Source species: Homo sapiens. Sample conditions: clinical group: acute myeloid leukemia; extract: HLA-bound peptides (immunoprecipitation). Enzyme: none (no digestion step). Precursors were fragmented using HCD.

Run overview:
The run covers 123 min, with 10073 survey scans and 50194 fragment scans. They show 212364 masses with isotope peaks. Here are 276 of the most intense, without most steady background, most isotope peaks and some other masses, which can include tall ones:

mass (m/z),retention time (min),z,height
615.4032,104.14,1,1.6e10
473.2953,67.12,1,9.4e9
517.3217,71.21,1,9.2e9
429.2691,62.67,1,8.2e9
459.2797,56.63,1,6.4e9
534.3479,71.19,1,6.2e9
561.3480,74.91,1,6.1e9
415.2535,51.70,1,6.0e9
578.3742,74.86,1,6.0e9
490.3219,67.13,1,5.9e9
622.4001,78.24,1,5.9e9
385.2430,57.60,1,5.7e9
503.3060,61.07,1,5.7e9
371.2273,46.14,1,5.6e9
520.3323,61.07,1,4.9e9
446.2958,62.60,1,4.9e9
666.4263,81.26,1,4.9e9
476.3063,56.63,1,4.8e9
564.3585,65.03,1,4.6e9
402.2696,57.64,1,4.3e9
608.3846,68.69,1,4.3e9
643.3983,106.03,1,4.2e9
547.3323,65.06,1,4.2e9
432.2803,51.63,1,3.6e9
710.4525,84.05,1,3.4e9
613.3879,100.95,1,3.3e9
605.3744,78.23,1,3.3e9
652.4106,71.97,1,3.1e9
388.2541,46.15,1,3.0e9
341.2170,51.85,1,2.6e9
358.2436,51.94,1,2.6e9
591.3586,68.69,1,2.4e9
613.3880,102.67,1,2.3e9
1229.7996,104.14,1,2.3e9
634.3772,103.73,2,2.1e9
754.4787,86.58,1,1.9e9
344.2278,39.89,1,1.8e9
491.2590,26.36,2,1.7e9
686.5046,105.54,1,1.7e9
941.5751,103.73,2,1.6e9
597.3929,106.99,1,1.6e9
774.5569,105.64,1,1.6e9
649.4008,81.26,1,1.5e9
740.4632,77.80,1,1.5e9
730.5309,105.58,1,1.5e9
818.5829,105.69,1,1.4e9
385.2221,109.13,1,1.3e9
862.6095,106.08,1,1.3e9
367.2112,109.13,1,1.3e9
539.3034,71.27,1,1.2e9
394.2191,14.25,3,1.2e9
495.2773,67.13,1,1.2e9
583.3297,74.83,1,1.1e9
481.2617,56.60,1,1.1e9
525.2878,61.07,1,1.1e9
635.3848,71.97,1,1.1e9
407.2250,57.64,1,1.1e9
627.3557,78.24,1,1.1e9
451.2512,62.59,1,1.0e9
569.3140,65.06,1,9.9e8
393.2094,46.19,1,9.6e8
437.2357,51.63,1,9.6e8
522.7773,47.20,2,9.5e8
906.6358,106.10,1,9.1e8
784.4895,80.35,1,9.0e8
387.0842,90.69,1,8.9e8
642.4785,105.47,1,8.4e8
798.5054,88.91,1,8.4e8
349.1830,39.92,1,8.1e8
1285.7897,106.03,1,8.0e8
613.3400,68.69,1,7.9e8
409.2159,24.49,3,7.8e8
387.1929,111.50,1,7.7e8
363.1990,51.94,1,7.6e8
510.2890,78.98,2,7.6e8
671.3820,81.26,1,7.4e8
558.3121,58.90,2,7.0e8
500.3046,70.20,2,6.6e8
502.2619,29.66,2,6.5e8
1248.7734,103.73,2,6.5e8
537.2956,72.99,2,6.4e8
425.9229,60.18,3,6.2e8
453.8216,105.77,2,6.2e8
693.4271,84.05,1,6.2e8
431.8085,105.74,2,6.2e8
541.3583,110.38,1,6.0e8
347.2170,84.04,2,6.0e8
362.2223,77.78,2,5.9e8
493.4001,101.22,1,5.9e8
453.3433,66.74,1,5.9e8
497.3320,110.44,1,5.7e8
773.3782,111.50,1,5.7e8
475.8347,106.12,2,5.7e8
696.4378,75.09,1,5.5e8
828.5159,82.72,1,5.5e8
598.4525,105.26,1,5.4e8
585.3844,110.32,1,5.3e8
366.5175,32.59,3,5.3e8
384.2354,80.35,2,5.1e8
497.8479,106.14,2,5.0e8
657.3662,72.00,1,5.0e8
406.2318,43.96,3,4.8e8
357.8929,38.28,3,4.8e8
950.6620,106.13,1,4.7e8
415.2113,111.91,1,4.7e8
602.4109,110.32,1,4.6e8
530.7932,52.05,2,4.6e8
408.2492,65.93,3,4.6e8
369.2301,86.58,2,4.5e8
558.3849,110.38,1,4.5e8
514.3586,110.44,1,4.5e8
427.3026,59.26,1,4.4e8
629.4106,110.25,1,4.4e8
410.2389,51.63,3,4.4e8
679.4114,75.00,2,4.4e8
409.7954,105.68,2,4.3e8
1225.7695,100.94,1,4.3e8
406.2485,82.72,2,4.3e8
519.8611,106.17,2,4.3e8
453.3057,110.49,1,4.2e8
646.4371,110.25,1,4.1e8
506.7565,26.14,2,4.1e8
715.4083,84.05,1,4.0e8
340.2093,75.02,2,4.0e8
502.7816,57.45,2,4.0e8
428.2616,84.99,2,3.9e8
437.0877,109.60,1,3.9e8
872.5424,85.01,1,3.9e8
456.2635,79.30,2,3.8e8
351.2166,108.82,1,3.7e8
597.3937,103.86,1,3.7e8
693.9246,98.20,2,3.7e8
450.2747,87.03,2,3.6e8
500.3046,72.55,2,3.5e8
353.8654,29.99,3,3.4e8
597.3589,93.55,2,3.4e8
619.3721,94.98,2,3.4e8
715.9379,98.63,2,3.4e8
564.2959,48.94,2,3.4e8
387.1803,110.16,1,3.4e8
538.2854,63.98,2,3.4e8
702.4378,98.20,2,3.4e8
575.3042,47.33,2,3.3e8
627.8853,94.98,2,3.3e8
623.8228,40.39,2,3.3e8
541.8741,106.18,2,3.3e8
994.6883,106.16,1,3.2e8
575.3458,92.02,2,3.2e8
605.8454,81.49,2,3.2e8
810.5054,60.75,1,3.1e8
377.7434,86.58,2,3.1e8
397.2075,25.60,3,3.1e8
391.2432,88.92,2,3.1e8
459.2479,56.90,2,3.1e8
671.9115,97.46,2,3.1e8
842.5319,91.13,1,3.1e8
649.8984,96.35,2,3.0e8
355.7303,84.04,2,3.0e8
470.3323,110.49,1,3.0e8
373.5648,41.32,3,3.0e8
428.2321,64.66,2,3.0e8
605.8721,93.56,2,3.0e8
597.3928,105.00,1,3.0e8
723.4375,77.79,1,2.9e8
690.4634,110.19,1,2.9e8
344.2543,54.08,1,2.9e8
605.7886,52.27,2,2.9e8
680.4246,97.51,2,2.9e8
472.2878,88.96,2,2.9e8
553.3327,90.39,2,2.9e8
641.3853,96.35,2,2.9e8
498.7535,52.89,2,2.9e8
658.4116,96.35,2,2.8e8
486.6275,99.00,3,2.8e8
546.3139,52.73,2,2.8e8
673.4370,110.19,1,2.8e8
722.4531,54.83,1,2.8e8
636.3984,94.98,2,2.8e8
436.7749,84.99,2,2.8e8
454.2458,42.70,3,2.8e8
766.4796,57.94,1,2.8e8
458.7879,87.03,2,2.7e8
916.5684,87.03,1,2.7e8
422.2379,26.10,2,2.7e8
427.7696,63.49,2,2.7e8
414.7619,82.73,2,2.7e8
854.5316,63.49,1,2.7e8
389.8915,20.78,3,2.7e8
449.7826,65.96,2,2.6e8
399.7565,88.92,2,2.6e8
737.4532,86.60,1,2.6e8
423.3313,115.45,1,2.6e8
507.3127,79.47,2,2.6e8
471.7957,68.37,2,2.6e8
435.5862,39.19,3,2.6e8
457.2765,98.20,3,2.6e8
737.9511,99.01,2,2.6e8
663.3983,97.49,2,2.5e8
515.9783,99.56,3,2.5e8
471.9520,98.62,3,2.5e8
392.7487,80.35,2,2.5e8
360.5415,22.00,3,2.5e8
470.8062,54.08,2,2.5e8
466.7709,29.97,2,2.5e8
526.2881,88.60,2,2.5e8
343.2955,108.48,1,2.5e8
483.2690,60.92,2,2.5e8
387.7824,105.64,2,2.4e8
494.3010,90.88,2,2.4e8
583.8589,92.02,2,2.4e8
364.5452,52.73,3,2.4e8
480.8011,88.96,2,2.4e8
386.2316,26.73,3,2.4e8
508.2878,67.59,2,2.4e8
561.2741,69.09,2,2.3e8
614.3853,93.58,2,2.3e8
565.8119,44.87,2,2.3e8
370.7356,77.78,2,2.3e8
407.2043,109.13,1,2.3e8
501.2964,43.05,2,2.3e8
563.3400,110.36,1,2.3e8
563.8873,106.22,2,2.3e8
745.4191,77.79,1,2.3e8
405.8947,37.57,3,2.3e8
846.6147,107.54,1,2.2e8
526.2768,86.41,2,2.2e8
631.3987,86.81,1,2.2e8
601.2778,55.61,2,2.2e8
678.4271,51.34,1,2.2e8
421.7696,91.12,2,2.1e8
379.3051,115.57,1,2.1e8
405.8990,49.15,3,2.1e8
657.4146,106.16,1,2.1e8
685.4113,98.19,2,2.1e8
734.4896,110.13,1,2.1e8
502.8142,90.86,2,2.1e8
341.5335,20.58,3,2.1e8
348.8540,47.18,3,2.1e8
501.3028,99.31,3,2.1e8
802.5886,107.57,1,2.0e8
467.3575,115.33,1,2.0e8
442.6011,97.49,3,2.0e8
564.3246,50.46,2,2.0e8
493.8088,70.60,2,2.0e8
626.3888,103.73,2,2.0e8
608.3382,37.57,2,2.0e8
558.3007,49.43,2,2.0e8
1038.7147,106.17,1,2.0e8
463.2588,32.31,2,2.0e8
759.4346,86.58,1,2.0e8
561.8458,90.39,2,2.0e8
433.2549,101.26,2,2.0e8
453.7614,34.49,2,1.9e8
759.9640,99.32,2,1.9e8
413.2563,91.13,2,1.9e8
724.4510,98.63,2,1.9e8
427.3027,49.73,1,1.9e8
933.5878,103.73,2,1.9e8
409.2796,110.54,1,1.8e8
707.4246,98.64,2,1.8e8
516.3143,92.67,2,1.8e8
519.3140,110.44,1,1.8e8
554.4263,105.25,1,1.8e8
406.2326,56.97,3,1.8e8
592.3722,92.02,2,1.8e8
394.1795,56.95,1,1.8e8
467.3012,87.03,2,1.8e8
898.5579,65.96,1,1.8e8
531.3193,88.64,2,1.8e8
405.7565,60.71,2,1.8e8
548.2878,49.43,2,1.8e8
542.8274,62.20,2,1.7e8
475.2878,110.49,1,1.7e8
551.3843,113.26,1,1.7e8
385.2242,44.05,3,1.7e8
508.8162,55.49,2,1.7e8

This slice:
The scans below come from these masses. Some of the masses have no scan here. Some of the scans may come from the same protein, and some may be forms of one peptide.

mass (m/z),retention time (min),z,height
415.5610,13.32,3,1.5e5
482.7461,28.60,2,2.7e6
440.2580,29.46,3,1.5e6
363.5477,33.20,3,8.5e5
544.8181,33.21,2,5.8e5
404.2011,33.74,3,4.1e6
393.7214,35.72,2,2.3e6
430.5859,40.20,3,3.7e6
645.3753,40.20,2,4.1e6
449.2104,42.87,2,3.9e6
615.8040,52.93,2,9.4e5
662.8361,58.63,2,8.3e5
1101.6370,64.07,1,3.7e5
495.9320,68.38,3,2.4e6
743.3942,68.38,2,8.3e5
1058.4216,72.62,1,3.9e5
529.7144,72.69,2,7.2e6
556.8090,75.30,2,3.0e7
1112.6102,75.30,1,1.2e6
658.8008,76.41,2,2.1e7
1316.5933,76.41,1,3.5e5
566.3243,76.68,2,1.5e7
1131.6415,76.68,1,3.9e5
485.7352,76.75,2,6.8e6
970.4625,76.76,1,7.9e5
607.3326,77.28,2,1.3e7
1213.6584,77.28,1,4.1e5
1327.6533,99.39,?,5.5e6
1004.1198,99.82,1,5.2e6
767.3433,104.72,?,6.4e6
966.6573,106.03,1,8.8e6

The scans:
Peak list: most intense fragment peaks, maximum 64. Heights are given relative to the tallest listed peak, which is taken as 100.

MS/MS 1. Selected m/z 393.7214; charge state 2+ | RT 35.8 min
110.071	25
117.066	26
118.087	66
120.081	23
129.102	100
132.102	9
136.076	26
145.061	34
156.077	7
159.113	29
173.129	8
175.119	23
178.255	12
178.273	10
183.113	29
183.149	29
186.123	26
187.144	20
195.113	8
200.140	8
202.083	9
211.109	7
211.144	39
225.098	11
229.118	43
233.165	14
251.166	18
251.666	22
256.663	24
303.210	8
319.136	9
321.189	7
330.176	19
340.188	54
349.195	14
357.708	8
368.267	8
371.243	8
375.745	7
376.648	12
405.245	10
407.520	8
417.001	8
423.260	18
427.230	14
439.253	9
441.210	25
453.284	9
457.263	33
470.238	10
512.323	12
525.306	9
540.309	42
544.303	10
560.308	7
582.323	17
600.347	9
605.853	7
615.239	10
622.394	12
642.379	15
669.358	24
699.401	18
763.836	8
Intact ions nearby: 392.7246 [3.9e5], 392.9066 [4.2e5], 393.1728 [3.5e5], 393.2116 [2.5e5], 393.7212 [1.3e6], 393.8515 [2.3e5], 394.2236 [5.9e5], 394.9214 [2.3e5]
Fragment annotation: y1 +V 118.087, y4 +PLE 457.263, y6 +GK 642.379, y7 +G 699.401, b2 +SG 145.061, b3 +G 202.083, b4 +K 330.176, b5 +P 427.230, b6 +L 540.309, b7 +E 669.358, y2-H2O 229.118, y4-H2O 439.253, a2 117.066, internal PLE 340.188
Leading candidate: SGGKPLEV (prob. 99%)
Protein: Activating signal cointegrator 1 complex subunit 1 (ASCC1, Q8N9N2)

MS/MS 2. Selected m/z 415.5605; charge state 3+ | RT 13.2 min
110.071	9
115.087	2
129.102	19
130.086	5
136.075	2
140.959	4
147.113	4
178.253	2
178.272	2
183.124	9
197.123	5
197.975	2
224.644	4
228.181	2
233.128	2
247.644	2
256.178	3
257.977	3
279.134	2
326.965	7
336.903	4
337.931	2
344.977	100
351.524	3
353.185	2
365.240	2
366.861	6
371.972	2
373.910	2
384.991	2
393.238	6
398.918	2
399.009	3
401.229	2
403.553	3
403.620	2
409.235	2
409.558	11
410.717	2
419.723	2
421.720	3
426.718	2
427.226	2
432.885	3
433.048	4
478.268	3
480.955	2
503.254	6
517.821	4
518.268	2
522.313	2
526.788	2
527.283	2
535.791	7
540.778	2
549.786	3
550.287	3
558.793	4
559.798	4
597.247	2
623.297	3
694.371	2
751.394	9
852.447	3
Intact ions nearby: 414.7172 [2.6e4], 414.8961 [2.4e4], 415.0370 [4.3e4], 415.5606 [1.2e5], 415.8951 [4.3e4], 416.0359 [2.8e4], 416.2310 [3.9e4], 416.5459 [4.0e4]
Fragment annotation: y1 +K 147.113, y5 694.371, y6 +G 751.394, y7 +T 852.447, y7++ 426.718, b2 +RV 256.178, b3 +H 393.238, b3++ 197.123, b4++ +T 247.644, b7++ +GMR 419.723, b9++ +PY 549.786, y1-H2O 129.102, y1-NH3 130.086, y9-H2O++ 535.791, b7-H2O++ 410.717, b9-H2O++ 540.778, a2 228.181, a3 365.240, precursor-H2O+++ 409.558, H immonium 110.071, Y immonium 136.075, b9++ isotope 550.287
Leading candidate: RVHTGMRPYK (prob. 99%)
Protein: Zinc finger protein 586 (ZNF586, Q9NXT0)

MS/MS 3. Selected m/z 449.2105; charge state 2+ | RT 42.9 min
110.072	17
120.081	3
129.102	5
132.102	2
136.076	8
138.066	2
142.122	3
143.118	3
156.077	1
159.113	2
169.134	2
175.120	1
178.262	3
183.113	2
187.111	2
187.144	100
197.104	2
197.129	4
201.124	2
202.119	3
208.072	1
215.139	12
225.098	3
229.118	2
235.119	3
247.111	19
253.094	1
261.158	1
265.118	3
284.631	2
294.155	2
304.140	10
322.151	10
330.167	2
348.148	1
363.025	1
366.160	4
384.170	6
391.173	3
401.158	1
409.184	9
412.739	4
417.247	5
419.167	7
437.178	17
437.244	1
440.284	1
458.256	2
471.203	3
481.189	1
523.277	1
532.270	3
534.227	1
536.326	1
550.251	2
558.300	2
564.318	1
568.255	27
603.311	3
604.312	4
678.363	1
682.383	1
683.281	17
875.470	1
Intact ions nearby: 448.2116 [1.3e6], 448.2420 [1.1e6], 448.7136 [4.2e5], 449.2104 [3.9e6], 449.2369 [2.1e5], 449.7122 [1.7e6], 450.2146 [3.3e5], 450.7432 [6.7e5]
Fragment annotation: y2 +PM 247.111, y3 +H 384.170, y4 +S 471.203, y5 +P 568.255, y5++ 284.631, y6 +D 683.281, b2 +TI 215.139, b3 +D 330.167, y3-H2O 366.160, b2-H2O 197.129, a2 187.144, internal SH-CO 197.104, internal ID-CO 201.124, internal SH 225.098, internal ID 229.118, internal HP 235.119, internal PSH-H2O 304.140, internal PSH 322.151, internal DPSH 437.178, H immonium 110.072
Leading candidate: TIDPSHPM (prob. 99%)
Protein: Alanine--tRNA ligase, cytoplasmic (AARS1, P49588)

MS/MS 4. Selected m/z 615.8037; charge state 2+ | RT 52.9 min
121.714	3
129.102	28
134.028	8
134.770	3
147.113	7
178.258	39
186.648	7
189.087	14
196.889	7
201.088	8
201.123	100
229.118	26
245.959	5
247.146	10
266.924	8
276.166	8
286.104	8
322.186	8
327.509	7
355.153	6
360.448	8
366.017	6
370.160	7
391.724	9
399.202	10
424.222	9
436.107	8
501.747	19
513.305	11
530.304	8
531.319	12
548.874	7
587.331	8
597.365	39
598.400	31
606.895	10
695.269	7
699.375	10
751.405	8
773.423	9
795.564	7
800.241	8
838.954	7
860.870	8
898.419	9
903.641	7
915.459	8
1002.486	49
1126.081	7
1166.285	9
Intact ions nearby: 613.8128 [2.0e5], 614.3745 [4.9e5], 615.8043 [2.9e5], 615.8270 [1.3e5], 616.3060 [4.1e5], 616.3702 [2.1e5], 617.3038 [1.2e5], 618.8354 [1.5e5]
Fragment annotation: y1 +K 147.113, y3 +YN 424.222, y5 +FK 699.375, y7 +SE 915.459, y8 +S 1002.486, y8++ 501.747, b2 +DI 229.118, y1-H2O 129.102, y7-NH3 898.419, a2 201.123
Leading candidate: DISSEFKYNK (prob. 99%)
Protein: Ubiquitin-conjugating enzyme E2 T (UBE2T, Q9NPD8)

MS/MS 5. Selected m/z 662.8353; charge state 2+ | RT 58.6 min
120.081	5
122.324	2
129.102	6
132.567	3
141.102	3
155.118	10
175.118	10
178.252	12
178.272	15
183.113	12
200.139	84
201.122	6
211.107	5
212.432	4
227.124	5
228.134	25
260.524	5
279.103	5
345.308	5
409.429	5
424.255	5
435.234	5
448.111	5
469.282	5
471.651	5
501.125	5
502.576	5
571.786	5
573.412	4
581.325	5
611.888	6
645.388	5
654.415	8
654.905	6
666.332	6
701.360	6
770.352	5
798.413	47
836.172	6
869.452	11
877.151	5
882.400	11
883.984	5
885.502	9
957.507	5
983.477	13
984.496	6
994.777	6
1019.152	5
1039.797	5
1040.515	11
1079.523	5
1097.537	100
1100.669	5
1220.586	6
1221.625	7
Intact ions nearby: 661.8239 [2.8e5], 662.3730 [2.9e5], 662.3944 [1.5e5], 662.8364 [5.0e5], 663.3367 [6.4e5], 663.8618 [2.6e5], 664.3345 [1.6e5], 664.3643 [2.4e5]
Fragment annotation: y1 +R 175.118, y5 701.360, y6 +P 798.413, y7 +A 869.452, y7++ 435.234, y9 +GN 1040.515, y10 +G 1097.537, b2 +NI 228.134, y10-H2O 1079.523, b2-NH3 211.107, a2 200.139
Leading candidate: NIGGNAPSYIYR (prob. 99%)
Protein: Translation initiation factor eIF2B subunit beta (EIF2B2, P49770)

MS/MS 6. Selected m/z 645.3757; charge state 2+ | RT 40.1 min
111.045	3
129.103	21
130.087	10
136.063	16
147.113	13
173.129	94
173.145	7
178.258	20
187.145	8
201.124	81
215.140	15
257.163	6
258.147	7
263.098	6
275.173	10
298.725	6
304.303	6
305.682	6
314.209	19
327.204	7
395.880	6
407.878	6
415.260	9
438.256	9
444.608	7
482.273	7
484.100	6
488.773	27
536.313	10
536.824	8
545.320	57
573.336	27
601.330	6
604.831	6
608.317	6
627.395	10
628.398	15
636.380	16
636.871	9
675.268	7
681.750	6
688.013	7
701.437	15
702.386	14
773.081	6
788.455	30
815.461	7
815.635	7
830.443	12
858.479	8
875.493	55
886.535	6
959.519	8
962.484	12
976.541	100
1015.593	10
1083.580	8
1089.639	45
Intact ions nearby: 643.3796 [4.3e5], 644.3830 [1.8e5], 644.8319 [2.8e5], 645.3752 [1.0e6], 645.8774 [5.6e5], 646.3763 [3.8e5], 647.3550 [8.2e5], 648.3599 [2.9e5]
Fragment annotation: y1 +K 147.113, y2 +Q 275.173, y5 +GQL 573.336, y6 +K 701.437, y7 +S 788.455, y8 +S 875.493, y8++ 438.256, y9 +T 976.541, y9++ 488.773, y10 +L 1089.639, y10++ 545.320, b2 +SL 201.124, b3 +L 314.209, b4 +T 415.260, b10 1015.593, y1-H2O 129.103, y1-NH3 130.087, y2-H2O 257.163, y2-NH3 258.147, y8-NH3 858.479, y9-NH3 959.519, y10-H2O++ 536.313, a2 173.129, precursor-H2O++ 636.380, precursor-NH3++ 636.871, internal LT-CO 187.145, internal LT 215.140
Leading candidate: SLLTSSKGQLQK (prob. 99%)
Protein: Perilipin-2 (PLIN2, Q99541)

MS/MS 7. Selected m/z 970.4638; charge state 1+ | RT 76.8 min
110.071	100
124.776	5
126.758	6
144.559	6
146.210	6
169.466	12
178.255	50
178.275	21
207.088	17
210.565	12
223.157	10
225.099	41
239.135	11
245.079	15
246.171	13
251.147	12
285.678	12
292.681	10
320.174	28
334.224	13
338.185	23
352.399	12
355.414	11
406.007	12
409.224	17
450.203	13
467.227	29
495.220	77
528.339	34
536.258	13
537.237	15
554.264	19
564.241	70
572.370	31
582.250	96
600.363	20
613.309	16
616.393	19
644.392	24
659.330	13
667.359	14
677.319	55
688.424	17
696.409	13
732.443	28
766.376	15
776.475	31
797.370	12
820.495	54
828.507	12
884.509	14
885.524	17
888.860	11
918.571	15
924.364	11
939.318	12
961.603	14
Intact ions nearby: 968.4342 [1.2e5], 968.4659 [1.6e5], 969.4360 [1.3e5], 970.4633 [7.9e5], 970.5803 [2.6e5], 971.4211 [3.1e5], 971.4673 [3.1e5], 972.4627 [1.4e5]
Fragment annotation: y5 613.309, b2 +DE 245.079, b4 +IH 495.220, b5 +S 582.250, b7 +IA 766.376, b5-H2O 564.241, b6-H2O 677.319, a4 467.227, internal IHS-H2O 320.174, internal IHS 338.185, H immonium 110.071
Leading candidate: DEIHSIAW (prob. 98%)
Protein: Gem-associated protein 5 (GEMIN5, Q8TEQ6)

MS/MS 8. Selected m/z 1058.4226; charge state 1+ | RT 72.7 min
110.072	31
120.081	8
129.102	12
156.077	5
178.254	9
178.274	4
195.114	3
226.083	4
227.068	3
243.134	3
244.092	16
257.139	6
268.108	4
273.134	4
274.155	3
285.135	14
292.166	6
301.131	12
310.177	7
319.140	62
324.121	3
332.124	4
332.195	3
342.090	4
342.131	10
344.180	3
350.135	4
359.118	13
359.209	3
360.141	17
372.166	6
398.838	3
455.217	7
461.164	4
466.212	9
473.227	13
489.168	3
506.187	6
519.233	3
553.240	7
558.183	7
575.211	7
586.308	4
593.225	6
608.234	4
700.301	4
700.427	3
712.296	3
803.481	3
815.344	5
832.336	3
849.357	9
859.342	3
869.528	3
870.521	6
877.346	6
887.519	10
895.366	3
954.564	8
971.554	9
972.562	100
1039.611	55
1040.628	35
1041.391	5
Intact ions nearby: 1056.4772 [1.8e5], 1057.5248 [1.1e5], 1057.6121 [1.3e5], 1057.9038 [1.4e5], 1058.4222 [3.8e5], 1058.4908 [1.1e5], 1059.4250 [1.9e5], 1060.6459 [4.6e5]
Fragment annotation: y2 +HY 319.140, y3 +F 466.212, y4 +S 553.240, y5 +F 700.301, b2 +NE 244.092, b3 +D 359.118, b4 +F 506.187, b5 +S 593.225, b7 +FH 877.346, y2-H2O 301.131, b5-H2O 575.211, b7-H2O 859.342, a7 849.357, precursor-NH3 1041.391, internal DFS-H2O 332.124, internal DFS 350.135, internal SFH 372.166, internal FSFH 519.233, H immonium 110.072, F immonium 120.081
Leading candidate: NEDFSFHY (prob. 99%)
Protein: Translation initiation factor eIF2B subunit beta (EIF2B2, P49770)

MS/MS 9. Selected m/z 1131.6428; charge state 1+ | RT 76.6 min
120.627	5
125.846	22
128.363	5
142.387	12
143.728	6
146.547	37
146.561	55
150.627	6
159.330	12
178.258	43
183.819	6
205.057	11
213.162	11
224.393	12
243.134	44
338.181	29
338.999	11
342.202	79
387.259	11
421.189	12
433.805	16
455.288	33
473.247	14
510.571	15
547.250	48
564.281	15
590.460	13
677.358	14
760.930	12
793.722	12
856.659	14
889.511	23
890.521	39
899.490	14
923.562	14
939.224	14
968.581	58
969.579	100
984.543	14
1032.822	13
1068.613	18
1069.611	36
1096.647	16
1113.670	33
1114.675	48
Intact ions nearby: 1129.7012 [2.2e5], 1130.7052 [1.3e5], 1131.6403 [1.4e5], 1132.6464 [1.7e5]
Fragment annotation: y2 +RY 338.181, y4 +PE 564.281, y5 +I 677.358, y7 +VI 889.511, b2 +LE 243.134, b3 +V 342.202, b4 +I 455.288, y4-NH3 547.250
Leading candidate: LEVIIPERY (prob. 99%)
Protein: Ubiquitin-conjugating enzyme E2 T (UBE2T, Q9NPD8)

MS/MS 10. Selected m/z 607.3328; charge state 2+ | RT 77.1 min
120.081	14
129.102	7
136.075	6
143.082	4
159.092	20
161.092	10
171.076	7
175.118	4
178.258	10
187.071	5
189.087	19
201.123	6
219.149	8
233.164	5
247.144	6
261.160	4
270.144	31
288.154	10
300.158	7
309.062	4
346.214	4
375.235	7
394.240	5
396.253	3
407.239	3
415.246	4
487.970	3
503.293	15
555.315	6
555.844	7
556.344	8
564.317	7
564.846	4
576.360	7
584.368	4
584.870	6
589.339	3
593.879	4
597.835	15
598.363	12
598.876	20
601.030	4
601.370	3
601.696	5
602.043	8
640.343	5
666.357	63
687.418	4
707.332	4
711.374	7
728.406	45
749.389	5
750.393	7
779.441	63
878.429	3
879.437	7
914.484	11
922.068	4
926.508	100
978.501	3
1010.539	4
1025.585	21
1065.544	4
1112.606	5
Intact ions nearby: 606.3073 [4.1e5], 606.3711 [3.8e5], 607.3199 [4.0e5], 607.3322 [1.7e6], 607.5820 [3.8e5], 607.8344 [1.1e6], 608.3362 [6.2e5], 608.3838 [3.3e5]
Fragment annotation: y1 +R 175.118, y3 +SL 375.235, y4 +Q 503.293, y5 +Y 666.357, y6 +L 779.441, y7 +F 926.508, y8 +V 1025.585, y9 +S 1112.606, b2 +TS 189.087, b3 +V 288.154, b6 +FLY 711.374, b2-H2O 171.076, b3-H2O 270.144, a2 161.092, internal SL 201.123, internal VF-CO 219.149, internal FL-CO 233.164, internal VF 247.144, internal FL 261.160, F immonium 120.081, Y immonium 136.075
Leading candidate: TSVFLYQSLR (prob. 99%)
Protein: Transmembrane protein 201 (TMEM201, Q5SNT2)

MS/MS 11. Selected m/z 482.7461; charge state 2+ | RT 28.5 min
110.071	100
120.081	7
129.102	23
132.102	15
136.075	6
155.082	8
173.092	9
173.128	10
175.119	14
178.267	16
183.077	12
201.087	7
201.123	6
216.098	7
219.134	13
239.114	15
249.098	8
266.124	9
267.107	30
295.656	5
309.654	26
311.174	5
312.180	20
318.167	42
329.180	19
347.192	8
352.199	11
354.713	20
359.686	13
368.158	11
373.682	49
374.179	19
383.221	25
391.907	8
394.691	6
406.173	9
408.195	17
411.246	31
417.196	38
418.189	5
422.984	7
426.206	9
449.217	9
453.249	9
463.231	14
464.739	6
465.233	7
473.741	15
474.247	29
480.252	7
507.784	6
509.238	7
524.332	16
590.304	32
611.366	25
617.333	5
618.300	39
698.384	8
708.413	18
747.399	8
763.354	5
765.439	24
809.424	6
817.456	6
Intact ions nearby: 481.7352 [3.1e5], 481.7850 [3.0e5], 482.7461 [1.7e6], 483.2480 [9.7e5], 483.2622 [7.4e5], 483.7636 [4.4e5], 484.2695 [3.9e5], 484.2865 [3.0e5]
Fragment annotation: y1 +L 132.102, y2 +S 219.134, y3 +Q 347.192, y6 +TLH 698.384, b2 +HE 267.107, b3 +T 368.158, b5 +LH 618.300, b5++ 309.654, b6++ +Q 373.682, b7++ +S 417.196, y2-H2O 201.123, y3-H2O 329.180, y7-H2O 809.424, b2-H2O 249.098, b4-H2O 463.231, b7-H2O++ 408.195, a2 239.114, a5 590.304, precursor-H2O++ 473.741, internal QS 216.098, internal HQ 266.124, internal TLH 352.199, H immonium 110.071
Leading candidate: HETLHQSL (prob. 99%)
Protein: M-phase inducer phosphatase 1 (CDC25A, P30304)

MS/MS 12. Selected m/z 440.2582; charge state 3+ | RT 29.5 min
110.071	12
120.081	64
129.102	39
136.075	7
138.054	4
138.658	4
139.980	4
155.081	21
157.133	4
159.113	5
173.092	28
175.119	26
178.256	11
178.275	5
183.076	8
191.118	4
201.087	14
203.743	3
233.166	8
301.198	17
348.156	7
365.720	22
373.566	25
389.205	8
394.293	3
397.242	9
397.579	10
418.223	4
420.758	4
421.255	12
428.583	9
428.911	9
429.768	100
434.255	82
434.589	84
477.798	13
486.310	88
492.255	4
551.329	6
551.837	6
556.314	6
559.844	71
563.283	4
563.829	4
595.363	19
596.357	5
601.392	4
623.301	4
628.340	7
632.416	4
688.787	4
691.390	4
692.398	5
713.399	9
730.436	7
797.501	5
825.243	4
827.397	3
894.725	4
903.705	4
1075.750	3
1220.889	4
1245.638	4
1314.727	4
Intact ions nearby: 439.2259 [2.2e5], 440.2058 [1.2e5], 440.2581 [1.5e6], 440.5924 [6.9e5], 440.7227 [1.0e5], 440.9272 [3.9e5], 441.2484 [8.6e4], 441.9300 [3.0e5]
Fragment annotation: y1 +R 175.119, y5 601.392, y5++ 301.198, y6 +E 730.436, y6++ 365.720, y7++ +K 429.768, y8++ +L 486.310, y9++ +F 559.844, y9+++ 373.566, y10++ +A 595.363, y10+++ 397.242, b2 +EA 201.087, b3 +F 348.156, y7-H2O++ 420.758, y7-NH3++ 421.255, y8-NH3++ 477.798, y9-NH3++ 551.329, b2-H2O 183.076, a2 173.092, precursor-H2O+++ 434.255, F immonium 120.081, y10+++ isotope 397.579, precursor-H2O+++ isotope 434.589
Leading candidate: EAFLKEAARKR (prob. 99%)
Protein: Translation initiation factor eIF2B subunit beta (EIF2B2, P49770)

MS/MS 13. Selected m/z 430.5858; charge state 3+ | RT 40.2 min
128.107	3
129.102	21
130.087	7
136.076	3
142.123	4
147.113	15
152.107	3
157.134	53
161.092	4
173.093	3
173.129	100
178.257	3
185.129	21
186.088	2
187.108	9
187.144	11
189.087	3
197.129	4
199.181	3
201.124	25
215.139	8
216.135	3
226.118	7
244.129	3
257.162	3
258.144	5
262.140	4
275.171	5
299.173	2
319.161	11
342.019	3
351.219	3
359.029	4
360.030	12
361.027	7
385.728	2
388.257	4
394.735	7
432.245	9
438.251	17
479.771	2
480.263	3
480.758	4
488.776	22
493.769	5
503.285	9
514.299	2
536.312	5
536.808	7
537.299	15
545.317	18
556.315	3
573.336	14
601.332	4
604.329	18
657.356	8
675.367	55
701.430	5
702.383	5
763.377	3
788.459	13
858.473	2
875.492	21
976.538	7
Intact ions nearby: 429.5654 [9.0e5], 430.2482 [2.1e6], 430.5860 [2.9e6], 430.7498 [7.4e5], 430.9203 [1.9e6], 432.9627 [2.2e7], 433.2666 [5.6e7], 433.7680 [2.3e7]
The same neutral mass as scan 6, at another charge and at about the same time. The peaks in common include that scan's y5, y6, y7, y8, y8++, y9, y9++ and y10++.
Fragment annotation: y1 +K 147.113, y2 +Q 275.171, y3 +L 388.257, y5 +GQ 573.336, y6 +K 701.430, y6++ 351.219, y7 +S 788.459, y7++ 394.735, y8 +S 875.492, y8++ 438.251, y9 +T 976.538, y9++ 488.776, y10++ +L 545.317, b2 +SL 201.124, y1-H2O 129.102, y1-NH3 130.087, y2-H2O 257.162, y2-NH3 258.144, y5-NH3 556.315, y7-H2O++ 385.728, y8-NH3 858.473, y9-H2O++ 479.771, y9-NH3++ 480.263, y10-H2O++ 536.312, y10-NH3++ 536.808, a2 173.129, internal TS-CO 161.092, internal GQ 186.088, internal LT-CO 187.144, internal TS 189.087, internal LT-H2O 197.129, internal LT 215.139, internal SK 216.135, internal GQL 299.173
Leading candidate: SLLTSSKGQLQK (prob. 99%)
Protein: Perilipin-2 (PLIN2, Q99541)

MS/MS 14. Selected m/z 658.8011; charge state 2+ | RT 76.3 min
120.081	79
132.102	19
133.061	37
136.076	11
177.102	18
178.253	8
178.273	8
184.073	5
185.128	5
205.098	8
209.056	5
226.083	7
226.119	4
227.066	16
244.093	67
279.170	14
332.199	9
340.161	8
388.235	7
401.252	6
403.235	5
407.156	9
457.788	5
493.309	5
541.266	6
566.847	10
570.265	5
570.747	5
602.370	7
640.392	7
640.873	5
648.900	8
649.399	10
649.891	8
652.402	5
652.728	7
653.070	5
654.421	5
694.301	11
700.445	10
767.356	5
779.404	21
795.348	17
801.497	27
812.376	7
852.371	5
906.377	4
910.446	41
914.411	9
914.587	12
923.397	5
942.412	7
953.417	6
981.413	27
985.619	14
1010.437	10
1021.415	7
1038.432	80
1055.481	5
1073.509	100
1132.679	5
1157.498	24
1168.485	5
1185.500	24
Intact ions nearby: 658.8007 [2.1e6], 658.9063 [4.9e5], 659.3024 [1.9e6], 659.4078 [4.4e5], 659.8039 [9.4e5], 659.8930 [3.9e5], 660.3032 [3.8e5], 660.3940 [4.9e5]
Fragment annotation: y1 +L 132.102, y2 +F 279.170, y7 779.404, y8 +M 910.446, y9 +Y 1073.509, b2 +DQ 244.093, b3 +Y 407.156, b5 +MR 694.301, b6 +T 795.348, b7 +G 852.371, b8 +E 981.413, b9 +G 1038.432, b10 +F 1185.500, b2-H2O 226.083, b2-NH3 227.066, b9-NH3 1021.415, a6 767.356, a8 953.417, a9 1010.437, a10 1157.498, internal GF-CO 177.102, internal GF 205.098, F immonium 120.081, Y immonium 136.076
Leading candidate: DQYMRTGEGFL (prob. 99%)
Protein: GTPase HRas (HRAS, P01112) (or a close relative)

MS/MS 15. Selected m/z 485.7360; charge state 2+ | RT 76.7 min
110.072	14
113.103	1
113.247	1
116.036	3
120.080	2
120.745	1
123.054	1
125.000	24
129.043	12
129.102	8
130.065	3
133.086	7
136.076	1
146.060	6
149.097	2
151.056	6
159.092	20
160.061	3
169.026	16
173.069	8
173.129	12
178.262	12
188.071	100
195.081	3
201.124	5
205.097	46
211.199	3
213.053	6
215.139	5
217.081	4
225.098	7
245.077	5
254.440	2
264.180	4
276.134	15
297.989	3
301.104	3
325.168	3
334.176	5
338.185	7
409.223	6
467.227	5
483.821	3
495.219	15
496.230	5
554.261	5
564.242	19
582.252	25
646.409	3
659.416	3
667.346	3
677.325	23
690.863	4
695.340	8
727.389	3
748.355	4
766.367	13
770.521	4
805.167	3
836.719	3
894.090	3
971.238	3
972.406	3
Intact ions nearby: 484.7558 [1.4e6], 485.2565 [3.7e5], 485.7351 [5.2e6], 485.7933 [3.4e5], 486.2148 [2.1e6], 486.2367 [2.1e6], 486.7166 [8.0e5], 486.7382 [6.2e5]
Same neutral mass as scan 7, at another charge and at about the same time. The peaks in common include that scan's b2, b4, b5 and b7.
Fragment annotation: y1 +W 205.097, y2 +A 276.134, b2 +DE 245.077, b4 +IH 495.219, b5 +S 582.252, b6 +I 695.340, b7 +A 766.367, b5-H2O 564.242, b6-H2O 677.325, a2 217.081, a4 467.227, a5 554.261, a6 667.346, internal IHS 338.185, H immonium 110.072, W immonium 159.092
Leading candidate: DEIHSIAW (prob. 99%)
Protein: Gem-associated protein 5 (GEMIN5, Q8TEQ6)

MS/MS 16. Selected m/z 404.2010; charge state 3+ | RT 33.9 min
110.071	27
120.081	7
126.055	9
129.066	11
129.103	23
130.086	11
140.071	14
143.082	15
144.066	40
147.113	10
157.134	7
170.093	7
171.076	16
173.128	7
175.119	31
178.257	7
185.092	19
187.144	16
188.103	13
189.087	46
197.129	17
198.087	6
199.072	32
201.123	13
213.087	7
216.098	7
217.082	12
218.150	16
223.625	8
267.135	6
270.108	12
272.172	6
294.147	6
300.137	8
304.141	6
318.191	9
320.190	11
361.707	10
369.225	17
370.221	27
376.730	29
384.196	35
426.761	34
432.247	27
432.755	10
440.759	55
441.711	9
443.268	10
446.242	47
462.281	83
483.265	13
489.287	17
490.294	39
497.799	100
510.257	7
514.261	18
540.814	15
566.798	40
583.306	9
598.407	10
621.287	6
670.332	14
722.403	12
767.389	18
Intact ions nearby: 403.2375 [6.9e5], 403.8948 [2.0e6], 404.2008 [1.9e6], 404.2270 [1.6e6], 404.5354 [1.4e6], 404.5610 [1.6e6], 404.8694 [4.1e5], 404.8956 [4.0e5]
Fragment annotation: y1 +K 147.113, y2 +A 218.150, y4 +PM 446.242, y4++ 223.625, y5 +H 583.306, y6 +S 670.332, y7 +P 767.389, y7++ 384.196, y8++ +D 441.711, b2 +NT 216.098, y1-H2O 129.103, y1-NH3 130.086, y2-NH3 201.123, b2-H2O 198.087, b2-NH3 199.072, a2 188.103, internal PMA 300.137, H immonium 110.071
Leading candidate: NTIDPSHPMAK (prob. 99%)
Protein: Alanine--tRNA ligase, cytoplasmic (AARS1, P49588)

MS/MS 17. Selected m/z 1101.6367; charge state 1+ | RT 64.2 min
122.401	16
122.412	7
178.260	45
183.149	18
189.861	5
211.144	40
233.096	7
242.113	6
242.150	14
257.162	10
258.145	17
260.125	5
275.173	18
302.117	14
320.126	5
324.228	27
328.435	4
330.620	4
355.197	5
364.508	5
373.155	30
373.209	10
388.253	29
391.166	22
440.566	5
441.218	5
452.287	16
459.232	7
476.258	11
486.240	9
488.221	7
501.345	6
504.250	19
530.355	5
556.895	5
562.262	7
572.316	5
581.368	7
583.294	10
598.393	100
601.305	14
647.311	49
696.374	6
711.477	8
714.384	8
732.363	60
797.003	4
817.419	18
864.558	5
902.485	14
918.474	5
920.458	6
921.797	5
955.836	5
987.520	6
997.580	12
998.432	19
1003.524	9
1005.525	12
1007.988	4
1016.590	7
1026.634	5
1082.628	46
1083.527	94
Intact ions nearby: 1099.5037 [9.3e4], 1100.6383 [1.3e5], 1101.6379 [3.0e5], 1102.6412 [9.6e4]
Fragment annotation: y2 +QK 275.173, y3 +I 388.253, y4 +I 501.345, y5 +P 598.393, y6 +L 711.477, b2 +MT 233.096, b3 +S 320.126, b4 +A 391.166, b5 +L 504.250, b6 +P 601.305, b7 +I 714.384, y2-H2O 257.162, y5-NH3 581.368, b5-H2O 486.240, b6-H2O 583.294, b7-H2O 696.374, a5 476.258, internal TSA-H2O 242.113, internal TSA 260.125, internal LPI 324.228, internal TSAL 373.209, internal PIIQ 452.287
Leading candidate: MTSALPIIQK (prob. 99%)
Protein: Perilipin-2 (PLIN2, Q99541)

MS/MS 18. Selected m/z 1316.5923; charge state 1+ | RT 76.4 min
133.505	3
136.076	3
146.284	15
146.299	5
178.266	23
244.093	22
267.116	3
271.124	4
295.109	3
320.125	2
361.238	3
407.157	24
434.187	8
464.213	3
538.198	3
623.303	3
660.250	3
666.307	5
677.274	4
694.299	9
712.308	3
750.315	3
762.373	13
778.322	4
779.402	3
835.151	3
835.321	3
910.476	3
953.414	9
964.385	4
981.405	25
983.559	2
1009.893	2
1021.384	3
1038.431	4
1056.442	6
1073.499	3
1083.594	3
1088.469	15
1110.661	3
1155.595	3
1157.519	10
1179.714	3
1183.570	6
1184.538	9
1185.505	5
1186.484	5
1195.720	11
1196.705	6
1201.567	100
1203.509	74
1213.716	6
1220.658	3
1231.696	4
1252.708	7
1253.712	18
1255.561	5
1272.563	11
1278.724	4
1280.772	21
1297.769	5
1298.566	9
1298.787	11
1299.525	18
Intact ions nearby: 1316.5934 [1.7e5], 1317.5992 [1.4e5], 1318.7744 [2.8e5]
Same neutral mass as scan 14, in a different charge state and at about the same time. Shared peaks include scan 14's b2, b3, b5, b8, b9, b10, y7 and y9.
Fragment annotation: y6 623.303, y7 +R 779.402, y9 +YM 1073.499, y10 +Q 1201.567, b2 +DQ 244.093, b3 +Y 407.157, b4 +M 538.198, b5 +R 694.299, b8 +TGE 981.405, b9 +G 1038.431, b10 +F 1185.505, y7-NH3 762.373, y10-H2O 1183.570, y10-NH3 1184.538, b5-NH3 677.274, b6-NH3 778.322, b8-NH3 964.385, a5 666.307, a8 953.414, precursor-H2O 1298.566, internal YM-CO 267.116, internal YM 295.109, Y immonium 136.076
Leading candidate: DQYMRTGEGFL (prob. 99%)
Protein: GTPase HRas (HRAS, P01112) (or a close relative)

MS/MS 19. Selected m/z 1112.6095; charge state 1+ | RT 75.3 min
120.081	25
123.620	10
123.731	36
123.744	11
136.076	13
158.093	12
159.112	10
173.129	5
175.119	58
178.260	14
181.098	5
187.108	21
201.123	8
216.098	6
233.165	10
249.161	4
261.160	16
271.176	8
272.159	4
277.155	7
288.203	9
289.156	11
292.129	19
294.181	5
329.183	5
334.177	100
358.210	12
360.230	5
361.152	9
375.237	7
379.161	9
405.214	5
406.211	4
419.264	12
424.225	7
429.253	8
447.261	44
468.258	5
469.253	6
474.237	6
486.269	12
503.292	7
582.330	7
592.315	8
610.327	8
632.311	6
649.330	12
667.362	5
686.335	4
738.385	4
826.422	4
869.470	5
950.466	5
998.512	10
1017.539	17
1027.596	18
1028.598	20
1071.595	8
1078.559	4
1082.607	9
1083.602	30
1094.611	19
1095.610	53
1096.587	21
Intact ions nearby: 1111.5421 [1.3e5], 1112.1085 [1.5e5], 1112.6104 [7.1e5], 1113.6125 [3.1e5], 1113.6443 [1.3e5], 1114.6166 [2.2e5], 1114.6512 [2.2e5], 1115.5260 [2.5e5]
Compared with scan 10, the neutral mass is about 101.05 Da lighter. Shared peaks include that scan's y1, y3 and y4. Moved by the same mass: scan 10's b3 to 187.108 (b2 here), b6 to 610.327 (b5 here).
Fragment annotation: y1 +R 175.119, y2 +L 288.203, y3 +S 375.237, y4 +Q 503.292, b2 +SV 187.108, b3 +F 334.177, b4 +L 447.261, b5 +Y 610.327, b6 +Q 738.385, y4-NH3 486.269, y5-NH3 649.330, b4-H2O 429.253, b5-H2O 592.315, a2 159.112, a4 419.264, a5 582.330, precursor-H2O 1094.611, internal SL-CO 173.129, internal SL 201.123, internal QS 216.098, internal FL-CO 233.165, internal LY-CO 249.161, internal FL 261.160, internal LY 277.155, internal YQ 292.129, internal QSL 329.183, internal VFL 360.230, internal YQS-H2O 361.152, internal YQS 379.161, internal LYQ 405.214, internal FLY 424.225, F immonium 120.081, Y immonium 136.076
Leading candidate: SVFLYQSLR (prob. 99%)
Protein: Transmembrane protein 201 (TMEM201, Q5SNT2)

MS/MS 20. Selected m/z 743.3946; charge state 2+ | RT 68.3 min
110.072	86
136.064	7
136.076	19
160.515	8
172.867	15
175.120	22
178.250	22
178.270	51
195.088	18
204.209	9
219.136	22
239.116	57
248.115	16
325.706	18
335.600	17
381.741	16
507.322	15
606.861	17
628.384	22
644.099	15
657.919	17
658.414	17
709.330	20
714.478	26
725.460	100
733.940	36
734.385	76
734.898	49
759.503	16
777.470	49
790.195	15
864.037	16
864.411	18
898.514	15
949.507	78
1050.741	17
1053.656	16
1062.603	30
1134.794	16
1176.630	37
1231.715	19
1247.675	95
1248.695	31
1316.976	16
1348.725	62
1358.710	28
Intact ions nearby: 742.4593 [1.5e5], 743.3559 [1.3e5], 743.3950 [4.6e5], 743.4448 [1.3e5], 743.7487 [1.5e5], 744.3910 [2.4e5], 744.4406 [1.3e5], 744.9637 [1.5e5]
Fragment annotation: y1 +R 175.120, y7 777.470, y9 +GD 949.507, y10 +L 1062.603, y11 +N 1176.630, y12 +A 1247.675, y13 +T 1348.725, b2 +HT 239.116, b7 709.330, precursor-H2O++ 734.385, precursor-NH3++ 734.898, H immonium 110.072
Leading candidate: HTANLGDSGFLVVR (prob. 99%)
Protein: Protein phosphatase PTC7 homolog (PPTC7, Q8NI37)

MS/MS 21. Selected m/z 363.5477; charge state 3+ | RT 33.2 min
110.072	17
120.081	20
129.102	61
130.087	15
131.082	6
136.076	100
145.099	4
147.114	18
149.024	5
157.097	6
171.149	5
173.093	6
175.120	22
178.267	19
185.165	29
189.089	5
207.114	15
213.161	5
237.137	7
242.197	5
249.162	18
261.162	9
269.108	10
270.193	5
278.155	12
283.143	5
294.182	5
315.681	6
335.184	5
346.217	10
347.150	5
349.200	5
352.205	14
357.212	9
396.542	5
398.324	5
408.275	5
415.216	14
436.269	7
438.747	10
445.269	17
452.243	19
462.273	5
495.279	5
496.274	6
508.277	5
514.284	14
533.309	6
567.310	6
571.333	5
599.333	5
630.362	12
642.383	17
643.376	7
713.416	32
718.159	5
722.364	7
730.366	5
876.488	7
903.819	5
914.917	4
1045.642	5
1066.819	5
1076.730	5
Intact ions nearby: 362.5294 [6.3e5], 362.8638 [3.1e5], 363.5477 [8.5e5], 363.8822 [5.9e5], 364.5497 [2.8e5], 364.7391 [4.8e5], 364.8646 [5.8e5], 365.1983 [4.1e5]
Fragment annotation: y1 +K 147.114, y2 +M 278.155, y3 +H 415.216, y4 +V 514.284, y5 +K 642.383, y6 +A 713.416, y6++ 357.212, y7 +Y 876.488, y7++ 438.747, y8++ +L 495.279, b2 +VL 213.161, y1-H2O 129.102, y1-NH3 130.087, y4-H2O 496.274, a2 185.165, internal VH 237.137, internal HM 269.108, internal AKVH 436.269, internal YAKV 462.273, H immonium 110.072, Y immonium 136.076
Leading candidate: VLYAKVHMK (prob. 99%)
Protein: Activating signal cointegrator 1 complex subunit 1 (ASCC1, Q8N9N2)

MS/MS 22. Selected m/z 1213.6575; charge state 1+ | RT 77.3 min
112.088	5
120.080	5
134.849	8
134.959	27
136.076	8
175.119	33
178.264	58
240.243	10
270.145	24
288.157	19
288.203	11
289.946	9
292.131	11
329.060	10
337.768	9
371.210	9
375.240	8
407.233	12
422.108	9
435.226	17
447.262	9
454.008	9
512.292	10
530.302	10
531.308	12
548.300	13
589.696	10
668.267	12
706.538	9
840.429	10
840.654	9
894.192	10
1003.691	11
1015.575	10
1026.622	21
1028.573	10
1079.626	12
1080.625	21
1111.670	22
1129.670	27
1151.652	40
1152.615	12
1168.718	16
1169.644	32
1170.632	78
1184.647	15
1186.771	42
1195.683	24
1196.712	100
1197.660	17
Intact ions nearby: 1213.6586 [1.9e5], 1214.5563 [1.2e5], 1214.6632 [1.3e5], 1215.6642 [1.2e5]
Same neutral mass as scan 10, at another charge and at about the same time. The peaks in common include scan 10's b3, y1 and y3.
Fragment annotation: y1 +R 175.119, y2 +L 288.203, y3 +S 375.240, b3 +TSV 288.157, b4 +F 435.226, b5 +L 548.300, b5-H2O 530.302, R-NH3 immonium 112.088, F immonium 120.080, Y immonium 136.076
Leading candidate: TSVFLYQSLR (prob. 90%)
Protein: Transmembrane protein 201 (TMEM201, Q5SNT2)

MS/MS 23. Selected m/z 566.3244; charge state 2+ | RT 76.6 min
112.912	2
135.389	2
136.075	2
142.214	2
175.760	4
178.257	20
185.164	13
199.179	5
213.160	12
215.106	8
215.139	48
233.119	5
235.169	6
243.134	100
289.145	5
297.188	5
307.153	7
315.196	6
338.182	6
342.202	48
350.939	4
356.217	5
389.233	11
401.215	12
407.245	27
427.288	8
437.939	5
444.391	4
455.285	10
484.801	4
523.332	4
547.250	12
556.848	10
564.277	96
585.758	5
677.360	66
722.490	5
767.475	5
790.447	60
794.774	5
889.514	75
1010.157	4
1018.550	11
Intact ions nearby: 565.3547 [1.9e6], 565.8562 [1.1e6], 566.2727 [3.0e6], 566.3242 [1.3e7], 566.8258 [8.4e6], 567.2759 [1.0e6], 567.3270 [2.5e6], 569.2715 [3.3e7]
The same neutral mass as scan 9, at another charge and at about the same time. Shared peaks include scan 9's b2, b3, b4, y2, y4, y5 and y7.
Fragment annotation: y2 +RY 338.182, y4 +PE 564.277, y5 +I 677.360, y6 +I 790.447, y7 +V 889.514, y8 +E 1018.550, b2 +LE 243.134, b3 +V 342.202, b4 +I 455.285, y4-NH3 547.250, a2 215.139, a4 427.288, internal VI-CO 185.164, internal VI 213.160, Y immonium 136.075
Leading candidate: LEVIIPERY (prob. 99%)
Protein: Ubiquitin-conjugating enzyme E2 T (UBE2T, Q9NPD8)

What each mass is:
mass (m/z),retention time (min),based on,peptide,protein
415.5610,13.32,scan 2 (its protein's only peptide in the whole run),RVHTGMRPYK,ZNF586 (rests on one peptide)
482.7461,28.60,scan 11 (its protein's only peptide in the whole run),HETLHQSL,CDC25A (rests on one peptide)
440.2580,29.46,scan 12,EAFLKEAARKR,EIF2B2
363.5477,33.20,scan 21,VLYAKVHMK,ASCC1
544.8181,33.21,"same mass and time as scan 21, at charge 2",VLYAKVHMK,ASCC1
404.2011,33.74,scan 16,NTIDPSHPMAK,AARS1
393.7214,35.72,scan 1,SGGKPLEV,ASCC1
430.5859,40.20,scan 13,SLLTSSKGQLQK,PLIN2
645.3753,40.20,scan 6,SLLTSSKGQLQK,PLIN2
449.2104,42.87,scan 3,TIDPSHPM,AARS1
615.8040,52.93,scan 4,DISSEFKYNK,UBE2T
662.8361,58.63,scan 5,NIGGNAPSYIYR,EIF2B2
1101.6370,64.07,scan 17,MTSALPIIQK,PLIN2
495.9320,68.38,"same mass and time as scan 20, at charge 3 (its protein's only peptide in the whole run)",HTANLGDSGFLVVR,PPTC7 (rests on one peptide)
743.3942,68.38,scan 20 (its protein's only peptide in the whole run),HTANLGDSGFLVVR,PPTC7 (rests on one peptide)
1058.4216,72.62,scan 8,NEDFSFHY,EIF2B2
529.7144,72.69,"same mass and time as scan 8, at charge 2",NEDFSFHY,EIF2B2
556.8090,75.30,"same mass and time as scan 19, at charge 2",SVFLYQSLR,TMEM201
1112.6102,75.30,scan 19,SVFLYQSLR,TMEM201
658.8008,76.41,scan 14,DQYMRTGEGFL,HRAS (or a close relative)
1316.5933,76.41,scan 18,DQYMRTGEGFL,HRAS (or a close relative)
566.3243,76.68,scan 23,LEVIIPERY,UBE2T
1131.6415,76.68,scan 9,LEVIIPERY,UBE2T
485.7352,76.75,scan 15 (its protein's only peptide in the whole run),DEIHSIAW,GEMIN5 (rests on one peptide)
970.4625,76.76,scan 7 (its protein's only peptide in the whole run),DEIHSIAW,GEMIN5 (rests on one peptide)
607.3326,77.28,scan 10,TSVFLYQSLR,TMEM201
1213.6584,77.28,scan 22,TSVFLYQSLR,TMEM201
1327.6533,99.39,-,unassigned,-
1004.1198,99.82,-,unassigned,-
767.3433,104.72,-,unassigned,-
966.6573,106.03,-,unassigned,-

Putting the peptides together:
- Scans 1 and 21: 2 peptides of Activating signal cointegrator 1 complex subunit 1 (ASCC1, Q8N9N2). These scans cover residues 240-247 and 264-272 of its 400 residues.
- Scans 3 and 16: 2 peptides of Alanine--tRNA ligase, cytoplasmic (AARS1, P49588). These scans cover residues 55-65 of its 968 residues.
- Scans 4, 9 and 23: 2 peptides of Ubiquitin-conjugating enzyme E2 T (UBE2T, Q9NPD8). These scans cover residues 53-61 and 127-136 of its 197 residues.
- Scans 5, 8 and 12: 3 peptides of Translation initiation factor eIF2B subunit beta (EIF2B2, P49770). These scans cover residues 119-126, 175-185 and 327-338 of its 351 residues.
- Scans 6, 13 and 17: 2 peptides of Perilipin-2 (PLIN2, Q99541). These scans cover residues 62-71 and 369-380 of its 437 residues.
- Scans 10, 19 and 22: 2 peptides of Transmembrane protein 201 (TMEM201, Q5SNT2). These scans cover residues 657-666 of its 666 residues.